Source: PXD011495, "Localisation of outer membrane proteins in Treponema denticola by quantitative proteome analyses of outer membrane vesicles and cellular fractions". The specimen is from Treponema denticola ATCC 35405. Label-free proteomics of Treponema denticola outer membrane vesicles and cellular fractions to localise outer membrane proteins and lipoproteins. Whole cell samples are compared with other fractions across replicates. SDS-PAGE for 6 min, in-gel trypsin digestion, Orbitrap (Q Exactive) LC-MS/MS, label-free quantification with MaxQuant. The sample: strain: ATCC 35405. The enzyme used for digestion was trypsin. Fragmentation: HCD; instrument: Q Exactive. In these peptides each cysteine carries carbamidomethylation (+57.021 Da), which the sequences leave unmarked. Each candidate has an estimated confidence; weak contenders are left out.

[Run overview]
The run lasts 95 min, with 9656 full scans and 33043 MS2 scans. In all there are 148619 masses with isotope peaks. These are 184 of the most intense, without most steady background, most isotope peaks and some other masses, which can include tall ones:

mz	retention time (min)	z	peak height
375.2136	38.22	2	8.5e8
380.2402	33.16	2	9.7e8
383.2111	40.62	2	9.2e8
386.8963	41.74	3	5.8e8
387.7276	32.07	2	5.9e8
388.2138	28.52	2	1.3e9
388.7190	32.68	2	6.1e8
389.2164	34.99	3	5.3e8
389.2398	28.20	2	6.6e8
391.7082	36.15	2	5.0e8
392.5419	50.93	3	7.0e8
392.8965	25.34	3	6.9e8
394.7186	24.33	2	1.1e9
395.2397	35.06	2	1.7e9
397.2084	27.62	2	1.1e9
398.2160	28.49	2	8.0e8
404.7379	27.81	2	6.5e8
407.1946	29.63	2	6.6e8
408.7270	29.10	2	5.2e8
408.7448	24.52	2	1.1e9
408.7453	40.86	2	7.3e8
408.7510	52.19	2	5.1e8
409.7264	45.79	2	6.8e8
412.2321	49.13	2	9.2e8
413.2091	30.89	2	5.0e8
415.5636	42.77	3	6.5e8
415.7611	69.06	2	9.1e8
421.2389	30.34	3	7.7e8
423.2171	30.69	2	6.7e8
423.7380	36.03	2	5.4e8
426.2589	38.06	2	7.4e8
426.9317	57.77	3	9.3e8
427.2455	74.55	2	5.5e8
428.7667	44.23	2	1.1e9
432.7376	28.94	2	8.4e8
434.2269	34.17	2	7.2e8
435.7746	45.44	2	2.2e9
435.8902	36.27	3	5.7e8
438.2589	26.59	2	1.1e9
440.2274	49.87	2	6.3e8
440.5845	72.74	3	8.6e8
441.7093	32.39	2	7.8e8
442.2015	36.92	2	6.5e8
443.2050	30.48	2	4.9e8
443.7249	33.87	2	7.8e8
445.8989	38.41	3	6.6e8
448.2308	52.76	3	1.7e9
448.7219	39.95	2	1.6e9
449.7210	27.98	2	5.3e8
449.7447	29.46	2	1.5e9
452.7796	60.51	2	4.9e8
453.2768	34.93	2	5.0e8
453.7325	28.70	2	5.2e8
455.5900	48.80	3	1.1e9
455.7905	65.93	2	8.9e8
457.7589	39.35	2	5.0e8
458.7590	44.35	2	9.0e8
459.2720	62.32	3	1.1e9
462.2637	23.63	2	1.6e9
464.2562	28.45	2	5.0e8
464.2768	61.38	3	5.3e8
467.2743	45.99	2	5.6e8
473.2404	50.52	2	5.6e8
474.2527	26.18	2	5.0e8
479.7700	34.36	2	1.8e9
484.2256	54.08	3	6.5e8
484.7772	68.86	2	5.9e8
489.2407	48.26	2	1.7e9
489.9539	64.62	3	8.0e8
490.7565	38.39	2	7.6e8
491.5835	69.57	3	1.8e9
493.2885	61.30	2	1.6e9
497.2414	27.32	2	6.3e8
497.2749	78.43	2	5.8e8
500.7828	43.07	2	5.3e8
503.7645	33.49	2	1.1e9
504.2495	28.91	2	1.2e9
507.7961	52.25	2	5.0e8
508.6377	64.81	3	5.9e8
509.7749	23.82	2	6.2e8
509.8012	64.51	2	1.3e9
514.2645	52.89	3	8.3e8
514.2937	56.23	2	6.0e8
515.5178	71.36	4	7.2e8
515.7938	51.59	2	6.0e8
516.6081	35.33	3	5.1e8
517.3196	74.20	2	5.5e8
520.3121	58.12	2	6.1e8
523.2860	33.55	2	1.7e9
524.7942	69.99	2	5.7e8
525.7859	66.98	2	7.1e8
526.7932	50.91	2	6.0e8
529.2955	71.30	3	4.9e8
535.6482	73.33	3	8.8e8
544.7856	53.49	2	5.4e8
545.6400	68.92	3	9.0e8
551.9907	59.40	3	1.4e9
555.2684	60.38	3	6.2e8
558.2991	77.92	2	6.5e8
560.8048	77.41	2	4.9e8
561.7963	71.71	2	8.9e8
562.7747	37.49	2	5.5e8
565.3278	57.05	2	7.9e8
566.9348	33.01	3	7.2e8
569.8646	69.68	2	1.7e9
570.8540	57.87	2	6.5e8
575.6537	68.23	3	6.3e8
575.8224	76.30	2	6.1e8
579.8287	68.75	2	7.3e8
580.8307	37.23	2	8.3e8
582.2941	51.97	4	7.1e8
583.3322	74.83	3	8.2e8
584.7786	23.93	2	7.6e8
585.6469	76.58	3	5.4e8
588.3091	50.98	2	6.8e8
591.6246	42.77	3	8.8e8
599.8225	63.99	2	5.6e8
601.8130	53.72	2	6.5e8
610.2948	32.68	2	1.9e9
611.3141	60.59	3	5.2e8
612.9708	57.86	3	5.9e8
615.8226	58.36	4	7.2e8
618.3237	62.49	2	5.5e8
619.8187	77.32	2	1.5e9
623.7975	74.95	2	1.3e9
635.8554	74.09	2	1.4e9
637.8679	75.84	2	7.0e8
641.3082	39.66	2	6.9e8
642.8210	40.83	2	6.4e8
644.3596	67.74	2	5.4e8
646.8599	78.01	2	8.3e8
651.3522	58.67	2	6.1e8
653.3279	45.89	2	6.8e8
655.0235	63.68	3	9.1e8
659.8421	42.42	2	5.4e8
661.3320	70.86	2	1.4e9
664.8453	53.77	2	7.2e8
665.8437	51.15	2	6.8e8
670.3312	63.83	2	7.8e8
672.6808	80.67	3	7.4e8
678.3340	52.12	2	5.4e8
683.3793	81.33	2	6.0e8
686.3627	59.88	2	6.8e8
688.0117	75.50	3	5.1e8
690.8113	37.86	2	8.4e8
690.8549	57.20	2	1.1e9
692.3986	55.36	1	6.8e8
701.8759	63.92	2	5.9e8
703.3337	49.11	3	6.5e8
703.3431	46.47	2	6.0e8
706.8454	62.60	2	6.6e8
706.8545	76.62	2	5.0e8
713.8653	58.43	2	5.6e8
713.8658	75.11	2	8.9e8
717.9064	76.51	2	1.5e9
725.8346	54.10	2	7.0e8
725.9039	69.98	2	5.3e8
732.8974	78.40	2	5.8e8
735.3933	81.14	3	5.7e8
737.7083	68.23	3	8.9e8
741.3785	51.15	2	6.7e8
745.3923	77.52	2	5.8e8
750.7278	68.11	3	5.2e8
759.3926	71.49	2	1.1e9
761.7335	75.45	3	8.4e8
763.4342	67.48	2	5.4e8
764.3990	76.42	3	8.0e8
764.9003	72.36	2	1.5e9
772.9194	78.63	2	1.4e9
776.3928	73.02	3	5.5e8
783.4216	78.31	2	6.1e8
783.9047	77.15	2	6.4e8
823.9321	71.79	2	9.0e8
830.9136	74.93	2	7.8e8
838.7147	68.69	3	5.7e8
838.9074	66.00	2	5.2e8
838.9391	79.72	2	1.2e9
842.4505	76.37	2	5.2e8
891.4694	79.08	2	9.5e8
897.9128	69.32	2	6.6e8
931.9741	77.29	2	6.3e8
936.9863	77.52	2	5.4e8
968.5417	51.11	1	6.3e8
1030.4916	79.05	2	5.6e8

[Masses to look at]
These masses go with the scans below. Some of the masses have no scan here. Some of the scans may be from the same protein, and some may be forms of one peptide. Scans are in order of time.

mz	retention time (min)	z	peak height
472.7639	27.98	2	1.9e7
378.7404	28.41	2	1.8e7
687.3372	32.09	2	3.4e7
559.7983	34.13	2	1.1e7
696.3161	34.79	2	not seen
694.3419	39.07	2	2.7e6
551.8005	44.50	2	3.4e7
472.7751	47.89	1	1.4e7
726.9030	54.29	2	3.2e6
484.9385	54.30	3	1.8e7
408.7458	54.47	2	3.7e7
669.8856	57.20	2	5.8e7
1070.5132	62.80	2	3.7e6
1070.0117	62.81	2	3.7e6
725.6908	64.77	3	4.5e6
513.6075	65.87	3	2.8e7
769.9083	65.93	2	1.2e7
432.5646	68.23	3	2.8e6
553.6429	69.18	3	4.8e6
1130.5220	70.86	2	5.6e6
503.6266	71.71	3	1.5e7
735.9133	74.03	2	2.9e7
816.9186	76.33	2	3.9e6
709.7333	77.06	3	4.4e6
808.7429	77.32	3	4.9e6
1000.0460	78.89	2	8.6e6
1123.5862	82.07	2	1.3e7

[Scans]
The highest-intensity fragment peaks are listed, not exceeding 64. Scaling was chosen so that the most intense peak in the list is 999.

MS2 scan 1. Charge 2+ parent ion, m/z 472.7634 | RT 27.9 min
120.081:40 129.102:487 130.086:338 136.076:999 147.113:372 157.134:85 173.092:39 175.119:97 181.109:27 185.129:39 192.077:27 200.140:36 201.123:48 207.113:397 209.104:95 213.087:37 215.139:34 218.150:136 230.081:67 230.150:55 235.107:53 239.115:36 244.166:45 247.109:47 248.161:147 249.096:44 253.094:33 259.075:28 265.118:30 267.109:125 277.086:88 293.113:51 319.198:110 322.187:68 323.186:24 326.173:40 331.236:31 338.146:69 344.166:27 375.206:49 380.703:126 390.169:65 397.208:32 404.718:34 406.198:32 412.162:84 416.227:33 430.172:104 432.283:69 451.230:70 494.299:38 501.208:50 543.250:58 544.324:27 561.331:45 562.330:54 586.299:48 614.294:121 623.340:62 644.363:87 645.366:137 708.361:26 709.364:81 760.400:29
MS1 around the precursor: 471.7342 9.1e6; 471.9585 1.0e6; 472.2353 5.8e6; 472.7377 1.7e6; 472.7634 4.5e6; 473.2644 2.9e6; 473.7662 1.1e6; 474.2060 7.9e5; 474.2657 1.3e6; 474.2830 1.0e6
Peaks accounted for: y(1) +K at 147.11 | y(2) +A at 218.15 | y(3) +L at 331.24 | y(4) +Y at 494.30 | y(5) +E at 623.34 | y(6) +H at 760.40 | y(6)++ at 380.70 | y(7)++ +A at 416.23 | b(2) +LA at 185.13 | b(3) +H at 322.19 | b(4) +E at 451.23 | b(5) +Y at 614.29 | y(1)-H2O at 129.10 | y(1)-NH3 at 130.09 | y(2)-H2O at 200.14 | y(2)-NH3 at 201.12 | b(6)-H2O at 709.36 | a(2) at 157.13 | a(5) at 586.30 | AH-CO internal at 181.11 | AH internal at 209.10 | HE-CO internal at 239.12 | EY-CO internal at 265.12 | HE internal at 267.11 | EY internal at 293.11 | AHE internal at 338.15 | EYL internal at 406.20 | HEY-H2O internal at 412.16 | HEY internal at 430.17 | AHEY internal at 501.21 | immonium Y at 136.08
Hits:
1. LAHEYLAK: 99%

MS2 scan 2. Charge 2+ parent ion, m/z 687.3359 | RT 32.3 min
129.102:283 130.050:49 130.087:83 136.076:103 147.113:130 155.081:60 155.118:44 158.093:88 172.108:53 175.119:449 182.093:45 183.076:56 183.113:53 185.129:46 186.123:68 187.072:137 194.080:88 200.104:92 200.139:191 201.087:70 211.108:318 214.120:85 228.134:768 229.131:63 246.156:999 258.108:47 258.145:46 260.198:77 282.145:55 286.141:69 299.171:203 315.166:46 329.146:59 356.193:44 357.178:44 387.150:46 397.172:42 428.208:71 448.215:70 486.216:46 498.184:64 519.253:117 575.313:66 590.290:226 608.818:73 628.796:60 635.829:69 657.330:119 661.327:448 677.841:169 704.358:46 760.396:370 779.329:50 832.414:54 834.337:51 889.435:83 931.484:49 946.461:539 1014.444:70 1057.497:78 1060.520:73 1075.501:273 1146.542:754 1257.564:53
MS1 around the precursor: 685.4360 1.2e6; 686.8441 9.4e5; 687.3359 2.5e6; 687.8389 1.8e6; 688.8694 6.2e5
Peaks accounted for: y(1) +R at 175.12 | y(2) +A at 246.16 | y(4) +SD at 448.22 | y(5) +A at 519.25 | y(6) +A at 590.29 | y(7) +A at 661.33 | y(8) +V at 760.40 | y(9) +E at 889.44 | y(10) +G at 946.46 | y(11) +E at 1075.50 | y(12) +A at 1146.54 | b(2) +VQ at 228.13 | b(3) +A at 299.17 | y(1)-NH3 at 158.09 | y(2)-NH3 at 229.13 | y(11)-H2O at 1057.50 | y(13)-NH3 at 1257.56 | y(13)-H2O++ at 628.80 | b(2)-NH3 at 211.11 | b(3)-NH3 at 282.15 | a(2) at 200.14 | QA-CO internal at 172.11 | AE-H2O internal at 183.08 | EG internal at 187.07 | QA internal at 200.10 | AE internal at 201.09 | AAA internal at 214.12 | AEG internal at 258.11 | GEV internal at 286.14 | QAE internal at 329.15 | GEVA internal at 357.18 | AEGE internal at 387.15
Hits:
1. VQAEGEVAAASDAR: 99%

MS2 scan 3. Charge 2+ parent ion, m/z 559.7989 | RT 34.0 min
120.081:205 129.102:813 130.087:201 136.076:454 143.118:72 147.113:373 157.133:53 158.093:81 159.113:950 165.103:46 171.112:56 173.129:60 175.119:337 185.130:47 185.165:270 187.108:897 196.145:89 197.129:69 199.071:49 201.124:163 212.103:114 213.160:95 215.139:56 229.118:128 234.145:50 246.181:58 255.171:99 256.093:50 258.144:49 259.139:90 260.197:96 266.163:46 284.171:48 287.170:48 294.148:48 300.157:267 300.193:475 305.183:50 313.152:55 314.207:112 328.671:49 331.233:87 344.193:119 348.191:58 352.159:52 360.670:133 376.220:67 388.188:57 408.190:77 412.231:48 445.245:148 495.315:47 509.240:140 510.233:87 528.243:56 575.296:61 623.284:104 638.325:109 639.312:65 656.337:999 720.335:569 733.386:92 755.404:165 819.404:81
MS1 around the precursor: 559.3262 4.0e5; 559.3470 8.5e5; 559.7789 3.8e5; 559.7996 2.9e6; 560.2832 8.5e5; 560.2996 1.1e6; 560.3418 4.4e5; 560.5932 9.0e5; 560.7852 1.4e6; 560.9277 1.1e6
Peaks accounted for: y(1) +K at 147.11 | y(2) +M(ox) at 294.15 | y(4) +GG at 408.19 | y(5) +T at 509.24 | y(6) +N at 623.28 | y(7) +P at 720.34 | y(7)++ at 360.67 | y(8) +V at 819.40 | b(2) +SV at 187.11 | b(3) +I at 300.19 | y(1)-H2O at 129.10 | y(1)-NH3 at 130.09 | y(3)-CH4SO at 287.17 | y(4)-CH4SO at 344.19 | y(7)-CH4SO at 656.34 | y(7)-CH4SO++ at 328.67 | y(7)-NH3++ at 352.16 | y(8)-CH4SO at 755.40 | a(2) at 159.11 | PNT internal at 313.15
Hits:
1. SVIVPNTGGM(ox)K: 99%

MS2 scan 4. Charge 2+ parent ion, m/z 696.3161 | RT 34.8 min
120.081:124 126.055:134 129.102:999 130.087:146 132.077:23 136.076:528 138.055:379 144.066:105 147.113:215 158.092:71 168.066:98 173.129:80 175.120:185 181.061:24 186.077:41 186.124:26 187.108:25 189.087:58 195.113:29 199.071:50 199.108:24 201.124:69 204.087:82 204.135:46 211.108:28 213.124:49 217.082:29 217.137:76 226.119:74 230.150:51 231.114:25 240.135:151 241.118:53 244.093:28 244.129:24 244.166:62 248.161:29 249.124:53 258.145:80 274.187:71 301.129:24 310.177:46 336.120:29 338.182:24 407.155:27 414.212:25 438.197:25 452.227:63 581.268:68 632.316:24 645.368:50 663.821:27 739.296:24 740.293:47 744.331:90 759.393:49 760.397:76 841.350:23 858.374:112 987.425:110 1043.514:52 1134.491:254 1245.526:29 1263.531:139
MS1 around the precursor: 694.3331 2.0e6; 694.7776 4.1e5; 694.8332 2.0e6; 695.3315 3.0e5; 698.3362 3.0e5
Peaks accounted for: y(1) +R at 175.12 | y(2) +Y at 338.18 | y(3) +N at 452.23 | y(4) +E at 581.27 | y(5) +Y at 744.33 | y(6) +N at 858.37 | y(7) +E at 987.43 | y(8) +F at 1134.49 | y(9) +E at 1263.53 | b(2) +KE at 258.15 | y(1)-NH3 at 158.09 | y(6)-NH3 at 841.35 | y(9)-H2O at 1245.53 | b(2)-H2O at 240.14 | b(2)-NH3 at 241.12 | a(2) at 230.15 | ENY internal at 407.16 | immonium F at 120.08 | immonium Y at 136.08
Hits:
1. KEFENYENYR: 99%

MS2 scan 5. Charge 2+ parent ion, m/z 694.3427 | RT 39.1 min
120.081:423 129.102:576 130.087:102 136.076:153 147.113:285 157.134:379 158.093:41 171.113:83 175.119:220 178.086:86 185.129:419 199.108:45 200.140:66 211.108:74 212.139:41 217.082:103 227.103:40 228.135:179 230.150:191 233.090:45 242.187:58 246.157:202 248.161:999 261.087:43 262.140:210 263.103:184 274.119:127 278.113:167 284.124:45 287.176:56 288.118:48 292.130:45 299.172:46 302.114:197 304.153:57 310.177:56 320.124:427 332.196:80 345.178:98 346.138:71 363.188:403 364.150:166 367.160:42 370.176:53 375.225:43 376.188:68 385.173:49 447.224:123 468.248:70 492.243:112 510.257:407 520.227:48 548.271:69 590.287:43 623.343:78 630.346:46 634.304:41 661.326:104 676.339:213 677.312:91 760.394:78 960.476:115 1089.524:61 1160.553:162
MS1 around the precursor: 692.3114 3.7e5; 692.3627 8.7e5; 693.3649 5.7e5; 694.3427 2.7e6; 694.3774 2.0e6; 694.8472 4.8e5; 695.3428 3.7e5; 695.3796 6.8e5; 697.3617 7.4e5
Peaks accounted for: y(1) +R at 175.12 | y(2) +A at 246.16 | y(6) at 590.29 | y(7) +A at 661.33 | y(8) +V at 760.39 | y(10) +GE(me) at 960.48 | y(11) +E at 1089.52 | y(12) +A at 1160.55 | b(2) +VQ at 228.14 | b(3) +A at 299.17 | y(1)-NH3 at 158.09 | b(2)-NH3 at 211.11 | a(2) at 200.14
Hits:
1. VQAEGE(me)VAAASDAR: 35%

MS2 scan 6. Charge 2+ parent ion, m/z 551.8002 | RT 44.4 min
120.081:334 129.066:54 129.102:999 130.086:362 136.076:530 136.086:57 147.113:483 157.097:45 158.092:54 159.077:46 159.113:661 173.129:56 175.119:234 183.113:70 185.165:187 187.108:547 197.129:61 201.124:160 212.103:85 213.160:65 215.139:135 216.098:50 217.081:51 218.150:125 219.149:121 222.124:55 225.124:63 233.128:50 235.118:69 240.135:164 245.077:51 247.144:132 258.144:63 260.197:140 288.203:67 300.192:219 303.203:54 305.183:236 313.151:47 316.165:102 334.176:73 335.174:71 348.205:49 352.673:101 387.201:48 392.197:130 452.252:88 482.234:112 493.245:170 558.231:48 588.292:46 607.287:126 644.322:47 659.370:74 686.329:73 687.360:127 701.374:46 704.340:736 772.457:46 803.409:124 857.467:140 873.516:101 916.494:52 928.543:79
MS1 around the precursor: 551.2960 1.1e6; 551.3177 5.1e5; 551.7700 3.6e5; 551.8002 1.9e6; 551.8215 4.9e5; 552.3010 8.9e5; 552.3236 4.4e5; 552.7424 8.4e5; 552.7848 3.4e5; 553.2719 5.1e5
Relative to scan 3, the neutral mass is about 16.00 Da lighter. Shared peaks include that scan's b(2), b(3) and y(1). Moved by the same mass, divided by the ion's charge: scan 3's y(4) to 392.20, y(5) to 493.25, y(6) to 607.29, y(7) to 704.34, y(7)++ to 352.67.
Peaks accounted for: y(1) +K at 147.11 | y(3) +GM at 335.17 | y(4) +G at 392.20 | y(5) +T at 493.25 | y(6) +N at 607.29 | y(7) +P at 704.34 | y(7)++ at 352.67 | y(8) +V at 803.41 | y(9) +I at 916.49 | b(2) +SV at 187.11 | b(3) +I at 300.19 | y(1)-H2O at 129.10 | y(1)-NH3 at 130.09 | y(7)-H2O at 686.33 | a(2) at 159.11 | TGG internal at 216.10 | PNT internal at 313.15 | PNTGGM internal at 558.23
Hits:
1. SVIVPNTGGMK: 99%

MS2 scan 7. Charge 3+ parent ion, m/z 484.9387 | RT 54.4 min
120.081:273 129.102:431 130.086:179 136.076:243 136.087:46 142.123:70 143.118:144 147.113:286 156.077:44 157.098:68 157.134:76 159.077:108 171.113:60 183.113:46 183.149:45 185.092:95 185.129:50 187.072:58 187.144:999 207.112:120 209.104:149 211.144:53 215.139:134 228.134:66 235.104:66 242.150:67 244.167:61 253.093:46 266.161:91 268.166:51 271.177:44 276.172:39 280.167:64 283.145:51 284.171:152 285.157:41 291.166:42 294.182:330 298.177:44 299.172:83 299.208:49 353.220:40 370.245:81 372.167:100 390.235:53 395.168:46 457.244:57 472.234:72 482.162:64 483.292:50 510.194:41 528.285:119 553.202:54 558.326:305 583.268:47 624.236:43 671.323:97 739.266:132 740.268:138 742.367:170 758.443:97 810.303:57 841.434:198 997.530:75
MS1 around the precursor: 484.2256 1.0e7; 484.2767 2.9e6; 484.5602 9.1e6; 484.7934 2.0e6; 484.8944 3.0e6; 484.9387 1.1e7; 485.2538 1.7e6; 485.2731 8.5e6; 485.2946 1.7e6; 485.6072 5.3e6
Peaks accounted for: y(1) +K at 147.11 | y(2) +H at 284.17 | y(4) +GM at 472.23 | y(6) +AQ at 671.32 | y(7) +A at 742.37 | y(8) +V at 841.43 | y(10) +GV at 997.53 | b(2) +TI at 215.14 | y(1)-H2O at 129.10 | y(1)-NH3 at 130.09 | y(2)-H2O at 266.16 | y(5)-NH3 at 583.27 | b(3)-H2O at 268.17 | a(2) at 187.14 | GIG internal at 228.13 | IAG internal at 242.15 | AGIG internal at 299.17
Hits:
1. TIAGIGVVAAQGMHK: 99%
Likely interfering peptide: DAAHDGGDAIAYFK, 3+, precursor 484.23. Ions: b(2) at 187.07 | y(2) at 294.18 | b(4) at 395.17 | y(3) at 457.24 | b(5) at 510.19 | y(4) at 528.29 | b(7) at 624.24 | b(8) at 739.27 | b(9) at 810.30

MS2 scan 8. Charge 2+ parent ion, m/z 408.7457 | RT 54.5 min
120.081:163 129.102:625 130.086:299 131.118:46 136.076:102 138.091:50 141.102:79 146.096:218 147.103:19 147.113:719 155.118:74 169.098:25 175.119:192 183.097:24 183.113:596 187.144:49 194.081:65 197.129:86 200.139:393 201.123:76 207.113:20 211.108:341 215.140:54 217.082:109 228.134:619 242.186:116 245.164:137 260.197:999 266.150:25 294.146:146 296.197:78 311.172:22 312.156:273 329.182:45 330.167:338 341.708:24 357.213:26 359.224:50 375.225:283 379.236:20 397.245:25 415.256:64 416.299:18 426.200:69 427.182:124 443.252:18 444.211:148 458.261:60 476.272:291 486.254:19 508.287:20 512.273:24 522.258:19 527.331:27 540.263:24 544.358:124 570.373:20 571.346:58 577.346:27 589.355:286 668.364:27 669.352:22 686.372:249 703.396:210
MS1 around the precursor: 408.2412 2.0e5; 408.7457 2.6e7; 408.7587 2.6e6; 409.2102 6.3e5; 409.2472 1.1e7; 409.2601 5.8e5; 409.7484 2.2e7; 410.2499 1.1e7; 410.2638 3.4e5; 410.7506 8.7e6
Peaks accounted for: y(1) +K at 147.11 | y(2) +L at 260.20 | y(3) +D at 375.23 | y(4) +T at 476.27 | y(5) +L at 589.36 | y(6) +N at 703.40 | b(2) +LN at 228.13 | y(1)-H2O at 129.10 | y(1)-NH3 at 130.09 | y(2)-H2O at 242.19 | y(3)-H2O at 357.21 | y(4)-H2O at 458.26 | y(5)-H2O at 571.35 | y(6)-NH3 at 686.37 | b(2)-NH3 at 211.11 | b(5)-NH3 at 540.26 | a(2) at 200.14 | LT-CO internal at 187.14 | LT-H2O internal at 197.13 | LT internal at 215.14 | TD internal at 217.08 | NLT-H2O internal at 311.17 | LTD-H2O internal at 312.16 | NLT internal at 329.18 | LTD internal at 330.17 | LTDL internal at 443.25 | NLTD internal at 444.21
Hits:
1. LNLTDLK: 99%

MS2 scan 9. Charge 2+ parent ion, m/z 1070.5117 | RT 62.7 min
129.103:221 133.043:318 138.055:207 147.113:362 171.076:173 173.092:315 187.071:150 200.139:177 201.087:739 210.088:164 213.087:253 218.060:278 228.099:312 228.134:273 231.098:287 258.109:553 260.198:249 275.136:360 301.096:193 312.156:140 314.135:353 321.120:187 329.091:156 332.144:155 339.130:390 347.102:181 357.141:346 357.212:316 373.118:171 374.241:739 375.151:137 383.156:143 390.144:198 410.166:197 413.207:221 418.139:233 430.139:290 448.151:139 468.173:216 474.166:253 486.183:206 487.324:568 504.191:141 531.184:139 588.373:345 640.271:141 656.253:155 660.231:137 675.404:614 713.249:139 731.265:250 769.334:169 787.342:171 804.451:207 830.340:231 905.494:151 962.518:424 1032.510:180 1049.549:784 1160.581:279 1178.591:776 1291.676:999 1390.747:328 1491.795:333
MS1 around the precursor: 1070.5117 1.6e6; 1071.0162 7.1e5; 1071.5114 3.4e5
Peaks accounted for: y(1) +K at 147.11 | y(2) +I at 260.20 | y(3) +N at 374.24 | y(4) +L at 487.32 | y(5) +T at 588.37 | y(6) +S at 675.40 | y(7) +E at 804.45 | y(8) +T at 905.49 | y(9) +G at 962.52 | y(10) +S at 1049.55 | y(11) +E at 1178.59 | y(12) +I at 1291.68 | y(13) +V at 1390.75 | y(14) +T at 1491.80 | b(2) +AE at 201.09 | b(3) +G at 258.11 | b(4) +C at 418.14 | y(1)-H2O at 129.10 | y(3)-NH3 at 357.21 | y(11)-H2O at 1160.58 | b(7)-H2O at 731.27 | b(8)-H2O at 830.34 | a(2) at 173.09 | a(4) at 390.14 | EG internal at 187.07 | LN-CO internal at 200.14 | TE-H2O internal at 213.09 | GC internal at 218.06 | LN internal at 228.13 | TE internal at 231.10 | TET-H2O internal at 314.14 | EGC-H2O internal at 329.09 | TET internal at 332.14 | EGC internal at 347.10 | ESGT internal at 375.15 | EGCT internal at 448.15 | immonium C(cam) at 133.04
Hits:
1. AEGCTETVIESGTESTLNIK with an M+1 precursor: 99%

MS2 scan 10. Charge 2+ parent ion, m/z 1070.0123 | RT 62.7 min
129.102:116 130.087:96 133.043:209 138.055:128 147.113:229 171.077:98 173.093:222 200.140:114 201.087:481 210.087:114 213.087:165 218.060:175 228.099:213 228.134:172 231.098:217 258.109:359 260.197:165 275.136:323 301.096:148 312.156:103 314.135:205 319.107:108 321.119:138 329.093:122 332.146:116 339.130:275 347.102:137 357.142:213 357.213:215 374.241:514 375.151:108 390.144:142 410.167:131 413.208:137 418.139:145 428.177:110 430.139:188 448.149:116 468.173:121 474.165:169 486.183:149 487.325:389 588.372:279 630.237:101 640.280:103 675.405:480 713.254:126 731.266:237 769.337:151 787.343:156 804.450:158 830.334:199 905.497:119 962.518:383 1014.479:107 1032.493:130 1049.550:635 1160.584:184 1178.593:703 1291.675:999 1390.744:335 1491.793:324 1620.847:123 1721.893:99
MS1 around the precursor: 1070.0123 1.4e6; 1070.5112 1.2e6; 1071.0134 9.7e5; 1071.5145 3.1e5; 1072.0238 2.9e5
Peaks accounted for: y(1) +K at 147.11 | y(2) +I at 260.20 | y(3) +N at 374.24 | y(4) +L at 487.33 | y(5) +T at 588.37 | y(6) +S at 675.41 | y(7) +E at 804.45 | y(8) +T at 905.50 | y(9) +G at 962.52 | y(10) +S at 1049.55 | y(11) +E at 1178.59 | y(12) +I at 1291.68 | y(13) +V at 1390.74 | y(14) +T at 1491.79 | y(15) +E at 1620.85 | y(16) +T at 1721.89 | b(2) +AE at 201.09 | b(3) +G at 258.11 | b(4) +C at 418.14 | y(1)-H2O at 129.10 | y(1)-NH3 at 130.09 | y(3)-NH3 at 357.21 | y(11)-H2O at 1160.58 | b(7)-H2O at 731.27 | b(8)-H2O at 830.33 | a(2) at 173.09 | a(4) at 390.14 | LN-CO internal at 200.14 | TE-H2O internal at 213.09 | GC internal at 218.06 | LN internal at 228.13 | TE internal at 231.10 | GCT-H2O internal at 301.10 | TET-H2O internal at 314.14 | GCT internal at 319.11 | EGC-H2O internal at 329.09 | TET internal at 332.15 | EGC internal at 347.10 | ESGT internal at 375.15 | EGCT internal at 448.15 | immonium C(cam) at 133.04
Hits:
1. AEGCTETVIESGTESTLNIK: 99%

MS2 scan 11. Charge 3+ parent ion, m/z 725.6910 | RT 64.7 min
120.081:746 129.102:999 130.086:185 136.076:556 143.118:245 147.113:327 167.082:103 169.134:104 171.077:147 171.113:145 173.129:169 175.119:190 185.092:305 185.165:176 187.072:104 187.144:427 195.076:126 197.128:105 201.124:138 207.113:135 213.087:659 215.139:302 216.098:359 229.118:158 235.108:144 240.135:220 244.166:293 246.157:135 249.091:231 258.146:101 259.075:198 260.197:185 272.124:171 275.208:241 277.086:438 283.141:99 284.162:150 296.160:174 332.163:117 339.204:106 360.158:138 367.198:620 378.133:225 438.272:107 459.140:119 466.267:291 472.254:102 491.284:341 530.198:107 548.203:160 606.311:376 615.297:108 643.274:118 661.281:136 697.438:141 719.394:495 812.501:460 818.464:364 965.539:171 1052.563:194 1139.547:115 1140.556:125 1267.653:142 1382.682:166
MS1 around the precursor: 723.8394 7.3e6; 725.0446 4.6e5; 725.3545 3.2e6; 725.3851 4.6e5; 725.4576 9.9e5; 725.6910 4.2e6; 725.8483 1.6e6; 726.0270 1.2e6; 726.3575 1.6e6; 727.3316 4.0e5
Peaks accounted for: y(1) +K at 147.11 | y(2) +K at 275.21 | y(4) +SE at 491.28 | y(5) +D at 606.31 | y(6) +I at 719.39 | y(7) +V at 818.46 | y(8) +F at 965.54 | y(9) +S at 1052.56 | y(12) +GGT at 1267.65 | y(13) +D at 1382.68 | b(2) +M(ox)E at 277.09 | b(3) +T at 378.13 | y(1)-H2O at 129.10 | y(1)-NH3 at 130.09 | b(2)-CH4SO at 213.09 | b(2)-H2O at 259.08 | b(5)-H2O at 548.20 | b(6)-CH4SO at 615.30 | b(6)-H2O at 661.28 | a(2) at 249.09 | GGT internal at 216.10 | immonium F at 120.08
Hits:
1. M(ox)ETSTIIDGGTSFVIDSEKK with an M+1 precursor: 99%

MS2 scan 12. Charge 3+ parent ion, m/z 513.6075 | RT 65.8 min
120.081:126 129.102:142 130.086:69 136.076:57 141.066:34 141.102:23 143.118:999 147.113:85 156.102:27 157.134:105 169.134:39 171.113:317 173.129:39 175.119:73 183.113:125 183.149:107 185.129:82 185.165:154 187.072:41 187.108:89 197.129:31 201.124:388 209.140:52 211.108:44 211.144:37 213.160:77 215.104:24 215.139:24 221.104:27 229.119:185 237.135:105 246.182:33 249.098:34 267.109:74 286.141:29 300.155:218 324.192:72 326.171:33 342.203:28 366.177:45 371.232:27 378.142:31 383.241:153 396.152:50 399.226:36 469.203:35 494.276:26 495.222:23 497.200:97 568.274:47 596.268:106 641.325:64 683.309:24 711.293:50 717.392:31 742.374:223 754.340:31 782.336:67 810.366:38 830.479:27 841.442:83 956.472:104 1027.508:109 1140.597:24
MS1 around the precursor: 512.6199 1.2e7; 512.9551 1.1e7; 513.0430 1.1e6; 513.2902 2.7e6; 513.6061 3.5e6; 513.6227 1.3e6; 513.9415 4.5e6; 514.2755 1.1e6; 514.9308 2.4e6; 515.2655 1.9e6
Peaks accounted for: y(1) +K at 147.11 | y(2) +V at 246.18 | y(3) +H at 383.24 | y(5) +EE at 641.33 | y(6) +T at 742.37 | y(7) +V at 841.44 | y(8) +D at 956.47 | y(9) +A at 1027.51 | y(10) +L at 1140.60 | b(2) +GL at 171.11 | b(3) +E at 300.16 | b(4) +V at 399.23 | y(1)-H2O at 129.10 | y(1)-NH3 at 130.09 | y(4)-H2O at 494.28 | a(2) at 143.12 | a(4) at 371.23 | LA-CO internal at 157.13 | VT-CO internal at 173.13 | VT-H2O internal at 183.11 | LA internal at 185.13 | VL-CO internal at 185.17 | AD internal at 187.07 | DV-CO internal at 187.11 | VT internal at 201.12 | HV-CO internal at 209.14 | EV-H2O internal at 211.11 | VL internal at 213.16 | DV internal at 215.10 | EV internal at 229.12 | HV internal at 237.14 | EH-H2O internal at 249.10 | EH internal at 267.11 | ADV internal at 286.14 | LEV-H2O internal at 324.19 | LEV internal at 342.20 | EHV internal at 366.18 | EEH-H2O internal at 378.14 | EEH internal at 396.15 | EEHV internal at 495.22 | TEEH internal at 497.20
Hits:
1. GLEVLADVTEEHVK: 99%

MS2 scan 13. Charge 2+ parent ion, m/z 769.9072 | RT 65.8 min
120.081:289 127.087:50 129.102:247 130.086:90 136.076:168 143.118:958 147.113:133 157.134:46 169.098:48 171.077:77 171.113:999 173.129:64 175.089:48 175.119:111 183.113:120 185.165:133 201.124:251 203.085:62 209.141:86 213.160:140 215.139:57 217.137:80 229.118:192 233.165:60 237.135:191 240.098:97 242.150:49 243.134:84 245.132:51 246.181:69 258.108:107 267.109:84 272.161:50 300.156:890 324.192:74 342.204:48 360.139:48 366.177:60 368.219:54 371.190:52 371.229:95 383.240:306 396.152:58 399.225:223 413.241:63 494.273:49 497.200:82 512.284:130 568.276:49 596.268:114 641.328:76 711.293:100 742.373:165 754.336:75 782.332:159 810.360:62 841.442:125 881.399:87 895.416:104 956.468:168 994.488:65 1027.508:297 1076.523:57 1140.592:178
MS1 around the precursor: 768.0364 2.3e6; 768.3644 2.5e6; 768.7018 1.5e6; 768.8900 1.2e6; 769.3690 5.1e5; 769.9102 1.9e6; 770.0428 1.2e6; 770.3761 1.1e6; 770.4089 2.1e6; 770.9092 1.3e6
Same neutral mass as scan 12, at another charge and at about the same time. Recurring here: that scan's y(2), y(3), y(5), y(6), y(7), y(8), y(9) and y(10).
Peaks accounted for: y(1) +K at 147.11 | y(2) +V at 246.18 | y(3) +H at 383.24 | y(4) +E at 512.28 | y(5) +E at 641.33 | y(6) +T at 742.37 | y(7) +V at 841.44 | y(8) +D at 956.47 | y(9) +A at 1027.51 | y(10) +L at 1140.59 | b(2) +GL at 171.11 | b(3) +E at 300.16 | b(4) +V at 399.23 | y(1)-H2O at 129.10 | y(1)-NH3 at 130.09 | y(4)-H2O at 494.27 | a(2) at 143.12 | a(3) at 272.16 | a(4) at 371.23 | VT-CO internal at 173.13 | VT-H2O internal at 183.11 | VL-CO internal at 185.17 | VT internal at 201.12 | HV-CO internal at 209.14 | VL internal at 213.16 | LE-CO internal at 215.14 | EV internal at 229.12 | HV internal at 237.14 | LE internal at 243.13 | EH internal at 267.11 | LEV-H2O internal at 324.19 | LEV internal at 342.20 | TEE internal at 360.14 | EHV internal at 366.18 | EEH internal at 396.15 | EVLA internal at 413.24 | TEEH internal at 497.20
Hits:
1. GLEVLADVTEEHVK: 99%

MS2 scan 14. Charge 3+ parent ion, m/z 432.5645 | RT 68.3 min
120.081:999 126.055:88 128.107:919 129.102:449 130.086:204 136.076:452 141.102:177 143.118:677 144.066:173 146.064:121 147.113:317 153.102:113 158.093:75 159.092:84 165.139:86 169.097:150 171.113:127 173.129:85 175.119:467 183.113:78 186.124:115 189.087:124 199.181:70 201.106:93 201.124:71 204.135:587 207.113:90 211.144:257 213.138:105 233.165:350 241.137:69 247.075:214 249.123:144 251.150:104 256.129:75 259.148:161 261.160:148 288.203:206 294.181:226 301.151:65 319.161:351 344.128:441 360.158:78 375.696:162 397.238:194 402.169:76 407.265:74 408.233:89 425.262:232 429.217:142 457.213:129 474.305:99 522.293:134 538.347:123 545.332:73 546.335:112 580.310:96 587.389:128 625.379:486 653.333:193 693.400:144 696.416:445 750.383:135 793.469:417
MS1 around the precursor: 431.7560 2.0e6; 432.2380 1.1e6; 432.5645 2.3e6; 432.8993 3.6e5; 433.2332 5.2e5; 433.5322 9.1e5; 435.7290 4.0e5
Peaks accounted for: y(1) +R at 175.12 | y(2) +I at 288.20 | y(3) +H at 425.26 | y(3)++ at 213.14 | y(4) +L at 538.35 | y(5) +S at 625.38 | y(6) +A at 696.42 | y(7) +P at 793.47 | y(7)++ at 397.24 | b(3) +(+26)-LM(ox)D at 402.17 | y(1)-NH3 at 158.09 | y(3)-NH3 at 408.23 | a(2) at 259.15 | PAS internal at 256.13
Hits:
1. (+26)-LM(ox)DTPASLHIR: 90%

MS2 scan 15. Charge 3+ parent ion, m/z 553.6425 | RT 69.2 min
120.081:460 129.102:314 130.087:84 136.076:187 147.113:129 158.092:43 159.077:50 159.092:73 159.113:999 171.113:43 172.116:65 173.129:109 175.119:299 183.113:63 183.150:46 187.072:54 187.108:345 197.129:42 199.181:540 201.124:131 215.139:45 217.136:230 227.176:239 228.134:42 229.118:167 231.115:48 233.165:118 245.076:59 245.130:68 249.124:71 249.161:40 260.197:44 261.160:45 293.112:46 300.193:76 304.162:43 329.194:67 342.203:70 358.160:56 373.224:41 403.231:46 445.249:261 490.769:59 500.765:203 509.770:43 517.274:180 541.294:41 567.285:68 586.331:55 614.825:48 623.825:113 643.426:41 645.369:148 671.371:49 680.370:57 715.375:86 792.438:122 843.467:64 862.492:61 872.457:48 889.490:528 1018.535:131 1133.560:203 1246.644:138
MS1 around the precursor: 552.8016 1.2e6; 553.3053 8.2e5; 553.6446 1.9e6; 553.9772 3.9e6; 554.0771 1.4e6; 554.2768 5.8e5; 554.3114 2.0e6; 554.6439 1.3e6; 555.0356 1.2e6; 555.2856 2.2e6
Peaks accounted for: y(1) +R at 175.12 | y(2) +E at 304.16 | y(3) +V at 403.23 | y(4) +N at 517.27 | y(5) +K at 645.37 | y(6) +F at 792.44 | y(7) +P at 889.49 | y(7)++ at 445.25 | y(8) +E at 1018.54 | y(8)++ at 509.77 | y(9) +D at 1133.56 | y(9)++ at 567.29 | y(10) +L at 1246.64 | y(10)++ at 623.83 | y(11)++ +I at 680.37 | b(2) +SV at 187.11 | b(3) +I at 300.19 | y(1)-NH3 at 158.09 | y(7)-NH3 at 872.46 | y(8)-H2O++ at 500.77 | y(10)-H2O++ at 614.83 | a(2) at 159.11 | II-CO internal at 199.18 | LD-CO internal at 201.12 | PF-CO internal at 217.14 | II internal at 227.18 | LD internal at 229.12 | DE internal at 245.08 | PF internal at 245.13 | ILD internal at 342.20 | LDE internal at 358.16 | PFK internal at 373.22 | PFKNV internal at 586.33 | PFKNVE internal at 715.38 | immonium F at 120.08
Hits:
1. SVIILDEPFKNVER: 99%

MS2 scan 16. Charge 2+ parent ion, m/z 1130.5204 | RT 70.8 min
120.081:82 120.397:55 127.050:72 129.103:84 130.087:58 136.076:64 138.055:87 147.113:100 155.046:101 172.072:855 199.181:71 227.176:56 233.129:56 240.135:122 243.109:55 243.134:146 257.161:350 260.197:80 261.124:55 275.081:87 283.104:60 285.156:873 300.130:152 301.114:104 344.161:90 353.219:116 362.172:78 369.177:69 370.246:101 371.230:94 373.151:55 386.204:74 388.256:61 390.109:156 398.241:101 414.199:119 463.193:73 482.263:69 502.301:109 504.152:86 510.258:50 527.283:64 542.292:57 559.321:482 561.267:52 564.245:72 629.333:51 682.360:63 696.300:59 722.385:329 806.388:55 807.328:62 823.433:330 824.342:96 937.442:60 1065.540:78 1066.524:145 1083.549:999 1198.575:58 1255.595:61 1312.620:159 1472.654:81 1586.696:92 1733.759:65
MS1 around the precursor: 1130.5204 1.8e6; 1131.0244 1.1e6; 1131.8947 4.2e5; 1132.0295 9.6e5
Peaks accounted for: y(1) +K at 147.11 | y(2) +I at 260.20 | y(3) +Q at 388.26 | y(4) +N at 502.30 | y(5) +G at 559.32 | y(6) +Y at 722.39 | y(7) +T at 823.43 | y(9) +PY at 1083.55 | y(10) +D at 1198.58 | y(11) +G at 1255.60 | y(12) +G at 1312.62 | y(13) +C at 1472.65 | y(14) +N at 1586.70 | y(15) +F at 1733.76 | b(2) +GN at 172.07 | b(3) +I at 285.16 | b(4) +I at 398.24 | b(5) +E at 527.28 | y(1)-H2O at 129.10 | y(1)-NH3 at 130.09 | y(3)-H2O at 370.25 | y(3)-NH3 at 371.23 | y(5)-NH3 at 542.29 | y(9)-H2O at 1065.54 | y(9)-NH3 at 1066.52 | b(2)-NH3 at 155.05 | b(5)-NH3 at 510.26 | a(3) at 257.16 | II-CO internal at 199.18 | II internal at 227.18 | PY-CO internal at 233.13 | NQ internal at 243.11 | IE internal at 243.13 | PY internal at 261.12 | NC internal at 275.08 | GNQ internal at 300.13 | PYT-H2O internal at 344.16 | PYT internal at 362.17 | CGGD internal at 390.11 | YGNQ internal at 463.19 | PYTYGN internal at 696.30 | immonium F at 120.08 | immonium Y at 136.08
Hits:
1. GNIIEFNCGGDPYTYGNQIK: 99%

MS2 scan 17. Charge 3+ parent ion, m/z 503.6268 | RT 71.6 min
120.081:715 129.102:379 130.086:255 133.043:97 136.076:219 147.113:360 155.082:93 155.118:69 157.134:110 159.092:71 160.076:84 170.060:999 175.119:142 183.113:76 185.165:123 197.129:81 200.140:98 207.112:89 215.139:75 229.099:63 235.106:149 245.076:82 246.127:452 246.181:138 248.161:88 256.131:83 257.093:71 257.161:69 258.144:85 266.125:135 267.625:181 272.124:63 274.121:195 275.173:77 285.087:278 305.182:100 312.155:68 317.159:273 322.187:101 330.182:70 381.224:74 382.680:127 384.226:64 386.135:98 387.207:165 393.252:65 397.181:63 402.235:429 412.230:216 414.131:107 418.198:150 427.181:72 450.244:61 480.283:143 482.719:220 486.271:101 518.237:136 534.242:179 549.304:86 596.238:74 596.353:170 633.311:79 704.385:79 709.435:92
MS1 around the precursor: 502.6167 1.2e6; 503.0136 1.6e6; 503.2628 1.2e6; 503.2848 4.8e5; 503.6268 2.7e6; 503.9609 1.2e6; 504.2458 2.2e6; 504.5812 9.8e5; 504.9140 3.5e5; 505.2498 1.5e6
Peaks accounted for: y(1) +K at 147.11 | y(2) +Q at 275.17 | y(3) +H at 412.23 | y(5) +AI at 596.35 | y(6) +L at 709.44 | b(2) +CL at 274.12 | b(3) +I at 387.21 | b(4) +V at 486.27 | y(1)-H2O at 129.10 | y(1)-NH3 at 130.09 | y(2)-H2O at 257.16 | y(2)-NH3 at 258.14 | a(1) at 133.04 | a(2) at 246.13 | AIH internal at 322.19 | AIHQ internal at 450.24
Hits:
1. CLIVSNLLAIHQK: 99%

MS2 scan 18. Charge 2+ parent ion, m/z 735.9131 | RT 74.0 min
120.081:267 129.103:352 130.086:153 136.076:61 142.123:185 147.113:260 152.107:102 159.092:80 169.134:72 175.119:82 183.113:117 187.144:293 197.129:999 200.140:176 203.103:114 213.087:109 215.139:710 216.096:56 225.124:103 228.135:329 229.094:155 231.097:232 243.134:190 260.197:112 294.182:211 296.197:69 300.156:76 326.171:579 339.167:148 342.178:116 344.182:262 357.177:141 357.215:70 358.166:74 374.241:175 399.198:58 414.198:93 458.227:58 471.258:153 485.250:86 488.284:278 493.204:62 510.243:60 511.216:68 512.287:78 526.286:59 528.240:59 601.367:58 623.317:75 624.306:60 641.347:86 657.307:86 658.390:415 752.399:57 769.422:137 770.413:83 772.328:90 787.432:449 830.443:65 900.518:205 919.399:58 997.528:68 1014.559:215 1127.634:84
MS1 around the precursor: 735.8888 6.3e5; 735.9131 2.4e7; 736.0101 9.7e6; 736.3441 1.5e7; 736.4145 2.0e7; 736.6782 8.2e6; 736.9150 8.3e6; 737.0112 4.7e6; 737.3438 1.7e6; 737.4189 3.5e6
Peaks accounted for: y(1) +K at 147.11 | y(2) +L at 260.20 | y(3) +N at 374.24 | y(4) +N at 488.28 | y(5) +L at 601.37 | y(6) +G at 658.39 | y(7) +E at 787.43 | y(8) +I at 900.52 | y(9) +N at 1014.56 | y(10) +L at 1127.63 | b(2) +LT at 215.14 | b(3) +E at 344.18 | y(1)-H2O at 129.10 | y(1)-NH3 at 130.09 | y(3)-NH3 at 357.22 | y(4)-NH3 at 471.26 | y(7)-H2O at 769.42 | y(7)-NH3 at 770.41 | y(9)-NH3 at 997.53 | b(2)-H2O at 197.13 | b(3)-H2O at 326.17 | a(2) at 187.14 | LN-CO internal at 200.14 | TE-CO internal at 203.10 | TE-H2O internal at 213.09 | EL-H2O internal at 225.12 | LN internal at 228.14 | NN internal at 229.09 | TE internal at 231.10 | EL internal at 243.13 | IEG internal at 300.16 | ELN-H2O internal at 339.17 | LNN internal at 342.18 | ELN internal at 357.18 | GLNN internal at 399.20 | NIEG internal at 414.20 | TELN internal at 458.23
Hits:
1. LTELNIEGLNNLK: 99%

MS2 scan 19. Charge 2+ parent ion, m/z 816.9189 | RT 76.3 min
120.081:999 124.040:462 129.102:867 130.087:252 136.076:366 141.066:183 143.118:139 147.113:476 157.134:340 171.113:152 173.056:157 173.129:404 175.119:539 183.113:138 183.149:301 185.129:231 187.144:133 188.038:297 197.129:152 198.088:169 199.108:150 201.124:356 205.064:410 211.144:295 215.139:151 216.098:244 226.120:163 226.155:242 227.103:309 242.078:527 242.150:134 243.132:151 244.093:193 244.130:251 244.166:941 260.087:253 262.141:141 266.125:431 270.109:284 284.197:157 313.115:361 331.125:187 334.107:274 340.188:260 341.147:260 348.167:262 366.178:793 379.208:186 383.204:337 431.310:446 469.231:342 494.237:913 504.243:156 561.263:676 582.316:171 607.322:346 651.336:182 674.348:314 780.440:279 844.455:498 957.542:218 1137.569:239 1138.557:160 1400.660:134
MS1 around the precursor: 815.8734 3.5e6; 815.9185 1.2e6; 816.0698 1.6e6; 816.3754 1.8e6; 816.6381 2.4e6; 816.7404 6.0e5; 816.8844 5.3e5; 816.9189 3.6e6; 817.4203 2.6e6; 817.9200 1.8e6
Peaks accounted for: y(1) +K at 147.11 | y(2) +D at 262.14 | y(5) +GNA at 504.24 | y(6) +G at 561.26 | y(7) +I at 674.35 | y(9) +GL at 844.46 | y(10) +I at 957.54 | b(2) +GM(ox) at 205.06 | b(3) +E at 334.11 | y(1)-H2O at 129.10 | y(1)-NH3 at 130.09 | y(2)-H2O at 244.13 | b(2)-CH4SO at 141.07 | b(3)-CH4SO at 270.11 | b(4)-CH4SO at 341.15
Hits:
1. GM(ox)EASALIGLIGGNADK: 99%

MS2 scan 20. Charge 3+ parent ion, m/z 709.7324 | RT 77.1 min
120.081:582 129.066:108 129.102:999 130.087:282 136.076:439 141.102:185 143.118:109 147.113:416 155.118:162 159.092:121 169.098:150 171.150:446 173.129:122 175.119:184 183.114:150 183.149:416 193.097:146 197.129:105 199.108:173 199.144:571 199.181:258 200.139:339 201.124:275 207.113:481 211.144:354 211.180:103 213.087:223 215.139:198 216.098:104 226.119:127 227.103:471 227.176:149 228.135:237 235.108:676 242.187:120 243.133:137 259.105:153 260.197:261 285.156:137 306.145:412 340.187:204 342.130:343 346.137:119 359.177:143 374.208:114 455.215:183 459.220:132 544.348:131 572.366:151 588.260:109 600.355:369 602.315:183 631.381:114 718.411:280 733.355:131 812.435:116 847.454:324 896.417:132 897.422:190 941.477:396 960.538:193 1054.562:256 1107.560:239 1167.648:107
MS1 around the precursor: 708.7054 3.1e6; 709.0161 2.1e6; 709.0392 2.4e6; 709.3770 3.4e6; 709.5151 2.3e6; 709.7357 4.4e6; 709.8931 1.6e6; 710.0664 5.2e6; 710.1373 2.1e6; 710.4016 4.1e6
Peaks accounted for: y(1) +K at 147.11 | y(2) +I at 260.20 | y(5) +GNI at 544.35 | y(6) +S at 631.38 | y(7) +S at 718.41 | y(8) +E at 847.45 | y(9) +I at 960.54 | b(2) +KI at 242.19 | b(6) at 600.36 | b(8) +PD at 812.44 | b(9) +E at 941.48 | b(10) +I at 1054.56 | b(11) +L at 1167.65 | y(1)-H2O at 129.10 | y(1)-NH3 at 130.09 | b(4)-NH3++ at 207.11 | GGI internal at 228.14 | SGN internal at 259.11 | GNI internal at 285.16 | PDE internal at 342.13 | SSGN internal at 346.14 | IMGG internal at 359.18 | IPDE internal at 455.22
Hits:
1. KIMGGIPDEILIESSGNIIK: 99%

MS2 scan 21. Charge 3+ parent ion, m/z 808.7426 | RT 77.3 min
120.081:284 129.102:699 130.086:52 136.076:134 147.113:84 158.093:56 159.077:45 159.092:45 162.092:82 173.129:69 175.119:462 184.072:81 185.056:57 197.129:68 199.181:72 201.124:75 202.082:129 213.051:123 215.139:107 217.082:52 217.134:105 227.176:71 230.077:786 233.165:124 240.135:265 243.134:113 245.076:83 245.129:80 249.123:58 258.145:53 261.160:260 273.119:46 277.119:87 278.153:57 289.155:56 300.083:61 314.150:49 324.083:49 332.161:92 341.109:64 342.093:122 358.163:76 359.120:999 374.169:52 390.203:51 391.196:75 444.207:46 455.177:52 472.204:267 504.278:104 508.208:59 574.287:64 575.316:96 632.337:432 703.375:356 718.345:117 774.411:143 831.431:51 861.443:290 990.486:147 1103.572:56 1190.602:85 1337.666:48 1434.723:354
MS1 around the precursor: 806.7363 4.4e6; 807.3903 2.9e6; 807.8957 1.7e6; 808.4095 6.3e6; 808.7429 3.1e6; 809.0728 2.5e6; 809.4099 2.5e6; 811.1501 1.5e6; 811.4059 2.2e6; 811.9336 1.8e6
Peaks accounted for: y(1) +R at 175.12 | y(3) +TD at 391.20 | y(4) +L at 504.28 | y(5) +A at 575.32 | y(6) +G at 632.34 | y(7) +A at 703.38 | y(8) +A at 774.41 | y(9) +S at 861.44 | y(10) +E at 990.49 | y(11) +L at 1103.57 | y(12) +S at 1190.60 | y(13) +F at 1337.67 | y(14) +P at 1434.72 | b(2) +ND at 230.08 | b(3) +E at 359.12 | b(4) +I at 472.20 | y(1)-NH3 at 158.09 | y(2)-NH3 at 273.12 | y(3)-NH3 at 374.17 | b(2)-NH3 at 213.05 | b(3)-H2O at 341.11 | b(3)-NH3 at 342.09 | b(4)-NH3 at 455.18 | a(2) at 202.08 | a(4) at 444.21 | SA internal at 159.08 | SL-CO internal at 173.13 | LT-H2O internal at 197.13 | II-CO internal at 199.18 | SL internal at 201.12 | LT internal at 215.14 | ES internal at 217.08 | PF-CO internal at 217.13 | II internal at 227.18 | IF-CO internal at 233.17 | EK-H2O internal at 240.14 | EI internal at 243.13 | DE internal at 245.08 | PF internal at 245.13 | FE-CO internal at 249.12 | EK internal at 258.15 | IF internal at 261.16 | FE internal at 277.12 | PFS-H2O internal at 314.15 | PFS internal at 332.16 | DEI internal at 358.16 | IFE internal at 390.20 | PFSLE internal at 574.29 | immonium F at 120.08
Hits:
1. NDEIIFEKPFSLESAAGALTDR with an M+1 precursor: 99%

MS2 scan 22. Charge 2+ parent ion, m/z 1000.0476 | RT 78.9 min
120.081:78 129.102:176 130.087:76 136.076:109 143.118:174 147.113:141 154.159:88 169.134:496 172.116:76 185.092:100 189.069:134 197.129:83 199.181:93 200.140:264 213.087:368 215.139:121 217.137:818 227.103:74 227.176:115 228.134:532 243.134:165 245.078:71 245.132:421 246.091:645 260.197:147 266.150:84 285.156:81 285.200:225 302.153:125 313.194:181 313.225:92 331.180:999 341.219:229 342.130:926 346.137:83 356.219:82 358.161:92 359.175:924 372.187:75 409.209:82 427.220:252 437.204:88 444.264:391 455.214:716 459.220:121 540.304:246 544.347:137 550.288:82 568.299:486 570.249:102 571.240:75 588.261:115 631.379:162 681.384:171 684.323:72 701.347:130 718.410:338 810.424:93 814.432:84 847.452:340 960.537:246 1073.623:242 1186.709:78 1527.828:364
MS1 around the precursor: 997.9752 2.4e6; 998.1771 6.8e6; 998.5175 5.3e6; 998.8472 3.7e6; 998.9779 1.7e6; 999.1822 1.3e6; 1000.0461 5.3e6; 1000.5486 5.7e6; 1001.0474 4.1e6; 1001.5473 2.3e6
Compared with scan 20, this peptide measures about 128.09 Da lighter. Recurring here: scan 20's y(1), y(2), y(5), y(6), y(7), y(8) and y(9).
Peaks accounted for: y(1) +K at 147.11 | y(2) +I at 260.20 | y(5) +GNI at 544.35 | y(6) +S at 631.38 | y(7) +S at 718.41 | y(8) +E at 847.45 | y(9) +I at 960.54 | y(10) +L at 1073.62 | y(11) +I at 1186.71 | y(14) +PDE at 1527.83 | b(2) +IM at 245.13 | b(3) +G at 302.15 | b(4) +G at 359.18 | y(1)-H2O at 129.10 | y(1)-NH3 at 130.09 | a(2) at 217.14 | a(4) at 331.18 | GGI internal at 228.13 | MGG internal at 246.09 | GNI internal at 285.16 | NII internal at 341.22 | PDE internal at 342.13 | SSGN internal at 346.14 | EIL internal at 356.22 | DEI internal at 358.16 | SGNI internal at 372.19 | IPDE internal at 455.21 | PDEIL internal at 568.30 | PDEILI internal at 681.38
Hits:
1. IMGGIPDEILIESSGNIIK: 99%

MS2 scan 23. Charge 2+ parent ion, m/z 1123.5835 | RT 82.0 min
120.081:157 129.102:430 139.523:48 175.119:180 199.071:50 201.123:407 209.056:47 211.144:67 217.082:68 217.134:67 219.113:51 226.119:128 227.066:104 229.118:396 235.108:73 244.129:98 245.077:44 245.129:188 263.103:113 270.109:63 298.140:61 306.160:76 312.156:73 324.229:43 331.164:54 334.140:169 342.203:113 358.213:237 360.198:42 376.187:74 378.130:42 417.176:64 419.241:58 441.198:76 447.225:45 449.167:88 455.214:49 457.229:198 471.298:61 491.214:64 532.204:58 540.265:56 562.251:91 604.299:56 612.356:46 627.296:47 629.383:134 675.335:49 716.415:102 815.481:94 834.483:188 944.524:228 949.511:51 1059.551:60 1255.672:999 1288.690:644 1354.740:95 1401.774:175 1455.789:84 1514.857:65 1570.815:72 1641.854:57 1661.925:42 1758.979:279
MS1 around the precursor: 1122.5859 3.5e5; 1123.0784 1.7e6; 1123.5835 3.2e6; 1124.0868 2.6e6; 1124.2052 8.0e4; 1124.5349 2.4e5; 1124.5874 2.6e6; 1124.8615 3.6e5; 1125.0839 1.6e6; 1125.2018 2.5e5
Peaks accounted for: y(1) +R at 175.12 | y(2) +M at 306.16 | y(3) +I at 419.24 | y(5) +PI at 629.38 | y(6) +S at 716.42 | y(7) +V at 815.48 | y(8) +E at 944.52 | y(9) +D at 1059.55 | y(11) +PV at 1255.67 | y(12) +V at 1354.74 | y(13) +T at 1455.79 | y(14) +D at 1570.82 | y(15) +A at 1641.85 | b(2) +DI at 229.12 | b(3) +L at 342.20 | b(4) +D at 457.23 | b(5) +F at 604.30 | b(6) +A at 675.34 | y(5)-NH3 at 612.36 | a(2) at 201.12 | DT-H2O internal at 199.07 | PI internal at 211.14 | DT internal at 217.08 | FA internal at 219.11 | DE-H2O internal at 227.07 | DF-CO internal at 235.11 | DE internal at 245.08 | DF internal at 263.10 | PVD internal at 312.16 | PII internal at 324.23 | DFA internal at 334.14 | LDF internal at 376.19 | PVDE internal at 441.20 | LDFA internal at 447.23 | DFAD internal at 449.17 | PVDEV internal at 540.27 | PVDEVS internal at 627.30 | immonium F at 120.08
Hits:
1. DILDFADTVPVDEVSPIIMR with an M+1 precursor: 99%

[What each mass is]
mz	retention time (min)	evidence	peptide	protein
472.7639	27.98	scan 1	LAHEYLAK	TDE_2144
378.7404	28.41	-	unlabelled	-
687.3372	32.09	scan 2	VQAEGEVAAASDAR	TDE_2144
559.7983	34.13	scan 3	SVIVPNTGGM(ox)K	TDE_2144
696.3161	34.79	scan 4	KEFENYENYR	ABC transporter, ATP-binding/permease protein (Q73QS1)
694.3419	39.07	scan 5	VQAEGE(me)VAAASDAR (only a guess)	TDE_2144, if the peptide is right
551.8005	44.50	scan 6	SVIVPNTGGMK	TDE_2144
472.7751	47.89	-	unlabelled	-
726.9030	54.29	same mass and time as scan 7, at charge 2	TIAGIGVVAAQGMHK	TDE_2144
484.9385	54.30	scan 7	TIAGIGVVAAQGMHK	TDE_2144
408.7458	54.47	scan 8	LNLTDLK	Internalin-related protein (Q73KI7)
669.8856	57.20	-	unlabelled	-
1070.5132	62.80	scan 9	AEGCTETVIESGTESTLNIK with an M+1 precursor	Internalin-related protein (Q73KI7)
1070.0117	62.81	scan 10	AEGCTETVIESGTESTLNIK	Internalin-related protein (Q73KI7)
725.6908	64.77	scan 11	M(ox)ETSTIIDGGTSFVIDSEKK with an M+1 precursor	Internalin-related protein (Q73KI7)
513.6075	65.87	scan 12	GLEVLADVTEEHVK	TDE_2144
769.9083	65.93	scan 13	GLEVLADVTEEHVK	TDE_2144
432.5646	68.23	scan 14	(+26)-LM(ox)DTPASLHIR	TDE_2144
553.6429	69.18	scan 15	SVIILDEPFKNVER	ABC transporter, ATP-binding/permease protein (Q73QS1)
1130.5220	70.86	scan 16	GNIIEFNCGGDPYTYGNQIK	Internalin-related protein (Q73KI7)
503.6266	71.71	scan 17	CLIVSNLLAIHQK	TDE_2144
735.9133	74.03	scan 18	LTELNIEGLNNLK	Internalin-related protein (Q73KI7)
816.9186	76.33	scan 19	GM(ox)EASALIGLIGGNADK	TDE_2144
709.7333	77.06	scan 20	KIMGGIPDEILIESSGNIIK	TDE_2144
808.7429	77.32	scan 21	NDEIIFEKPFSLESAAGALTDR with an M+1 precursor	TDE_2144
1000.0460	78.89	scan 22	IMGGIPDEILIESSGNIIK	TDE_2144
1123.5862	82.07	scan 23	DILDFADTVPVDEVSPIIMR with an M+1 precursor	TDE_2144

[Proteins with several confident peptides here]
- Scans 1, 2, 3, 6, 7, 12, 13, 14, 17, 19, 20, 21, 22 and 23: 12 peptides of UPF0597 protein TDE_2144 (TDE_2144, Q73KS3). These scans cover residues 40-59, 63-112, 119-129, 156-177, 184-203, 243-256, 298-310 and 405-419 of its 431 residues. Scan 5 may belong here too.
- Scans 4 and 15: 2 peptides of ABC transporter, ATP-binding/permease protein (TDE_0372, Q73QS1). These scans cover residues 213-222 and 465-478 of its 514 residues.
- Scans 8, 9, 10, 11, 16 and 18: 5 peptides of Internalin-related protein (TDE_2231, Q73KI7). These scans cover residues 1-20, 36-55, 63-82, 102-114 and 189-195 of its 273 residues.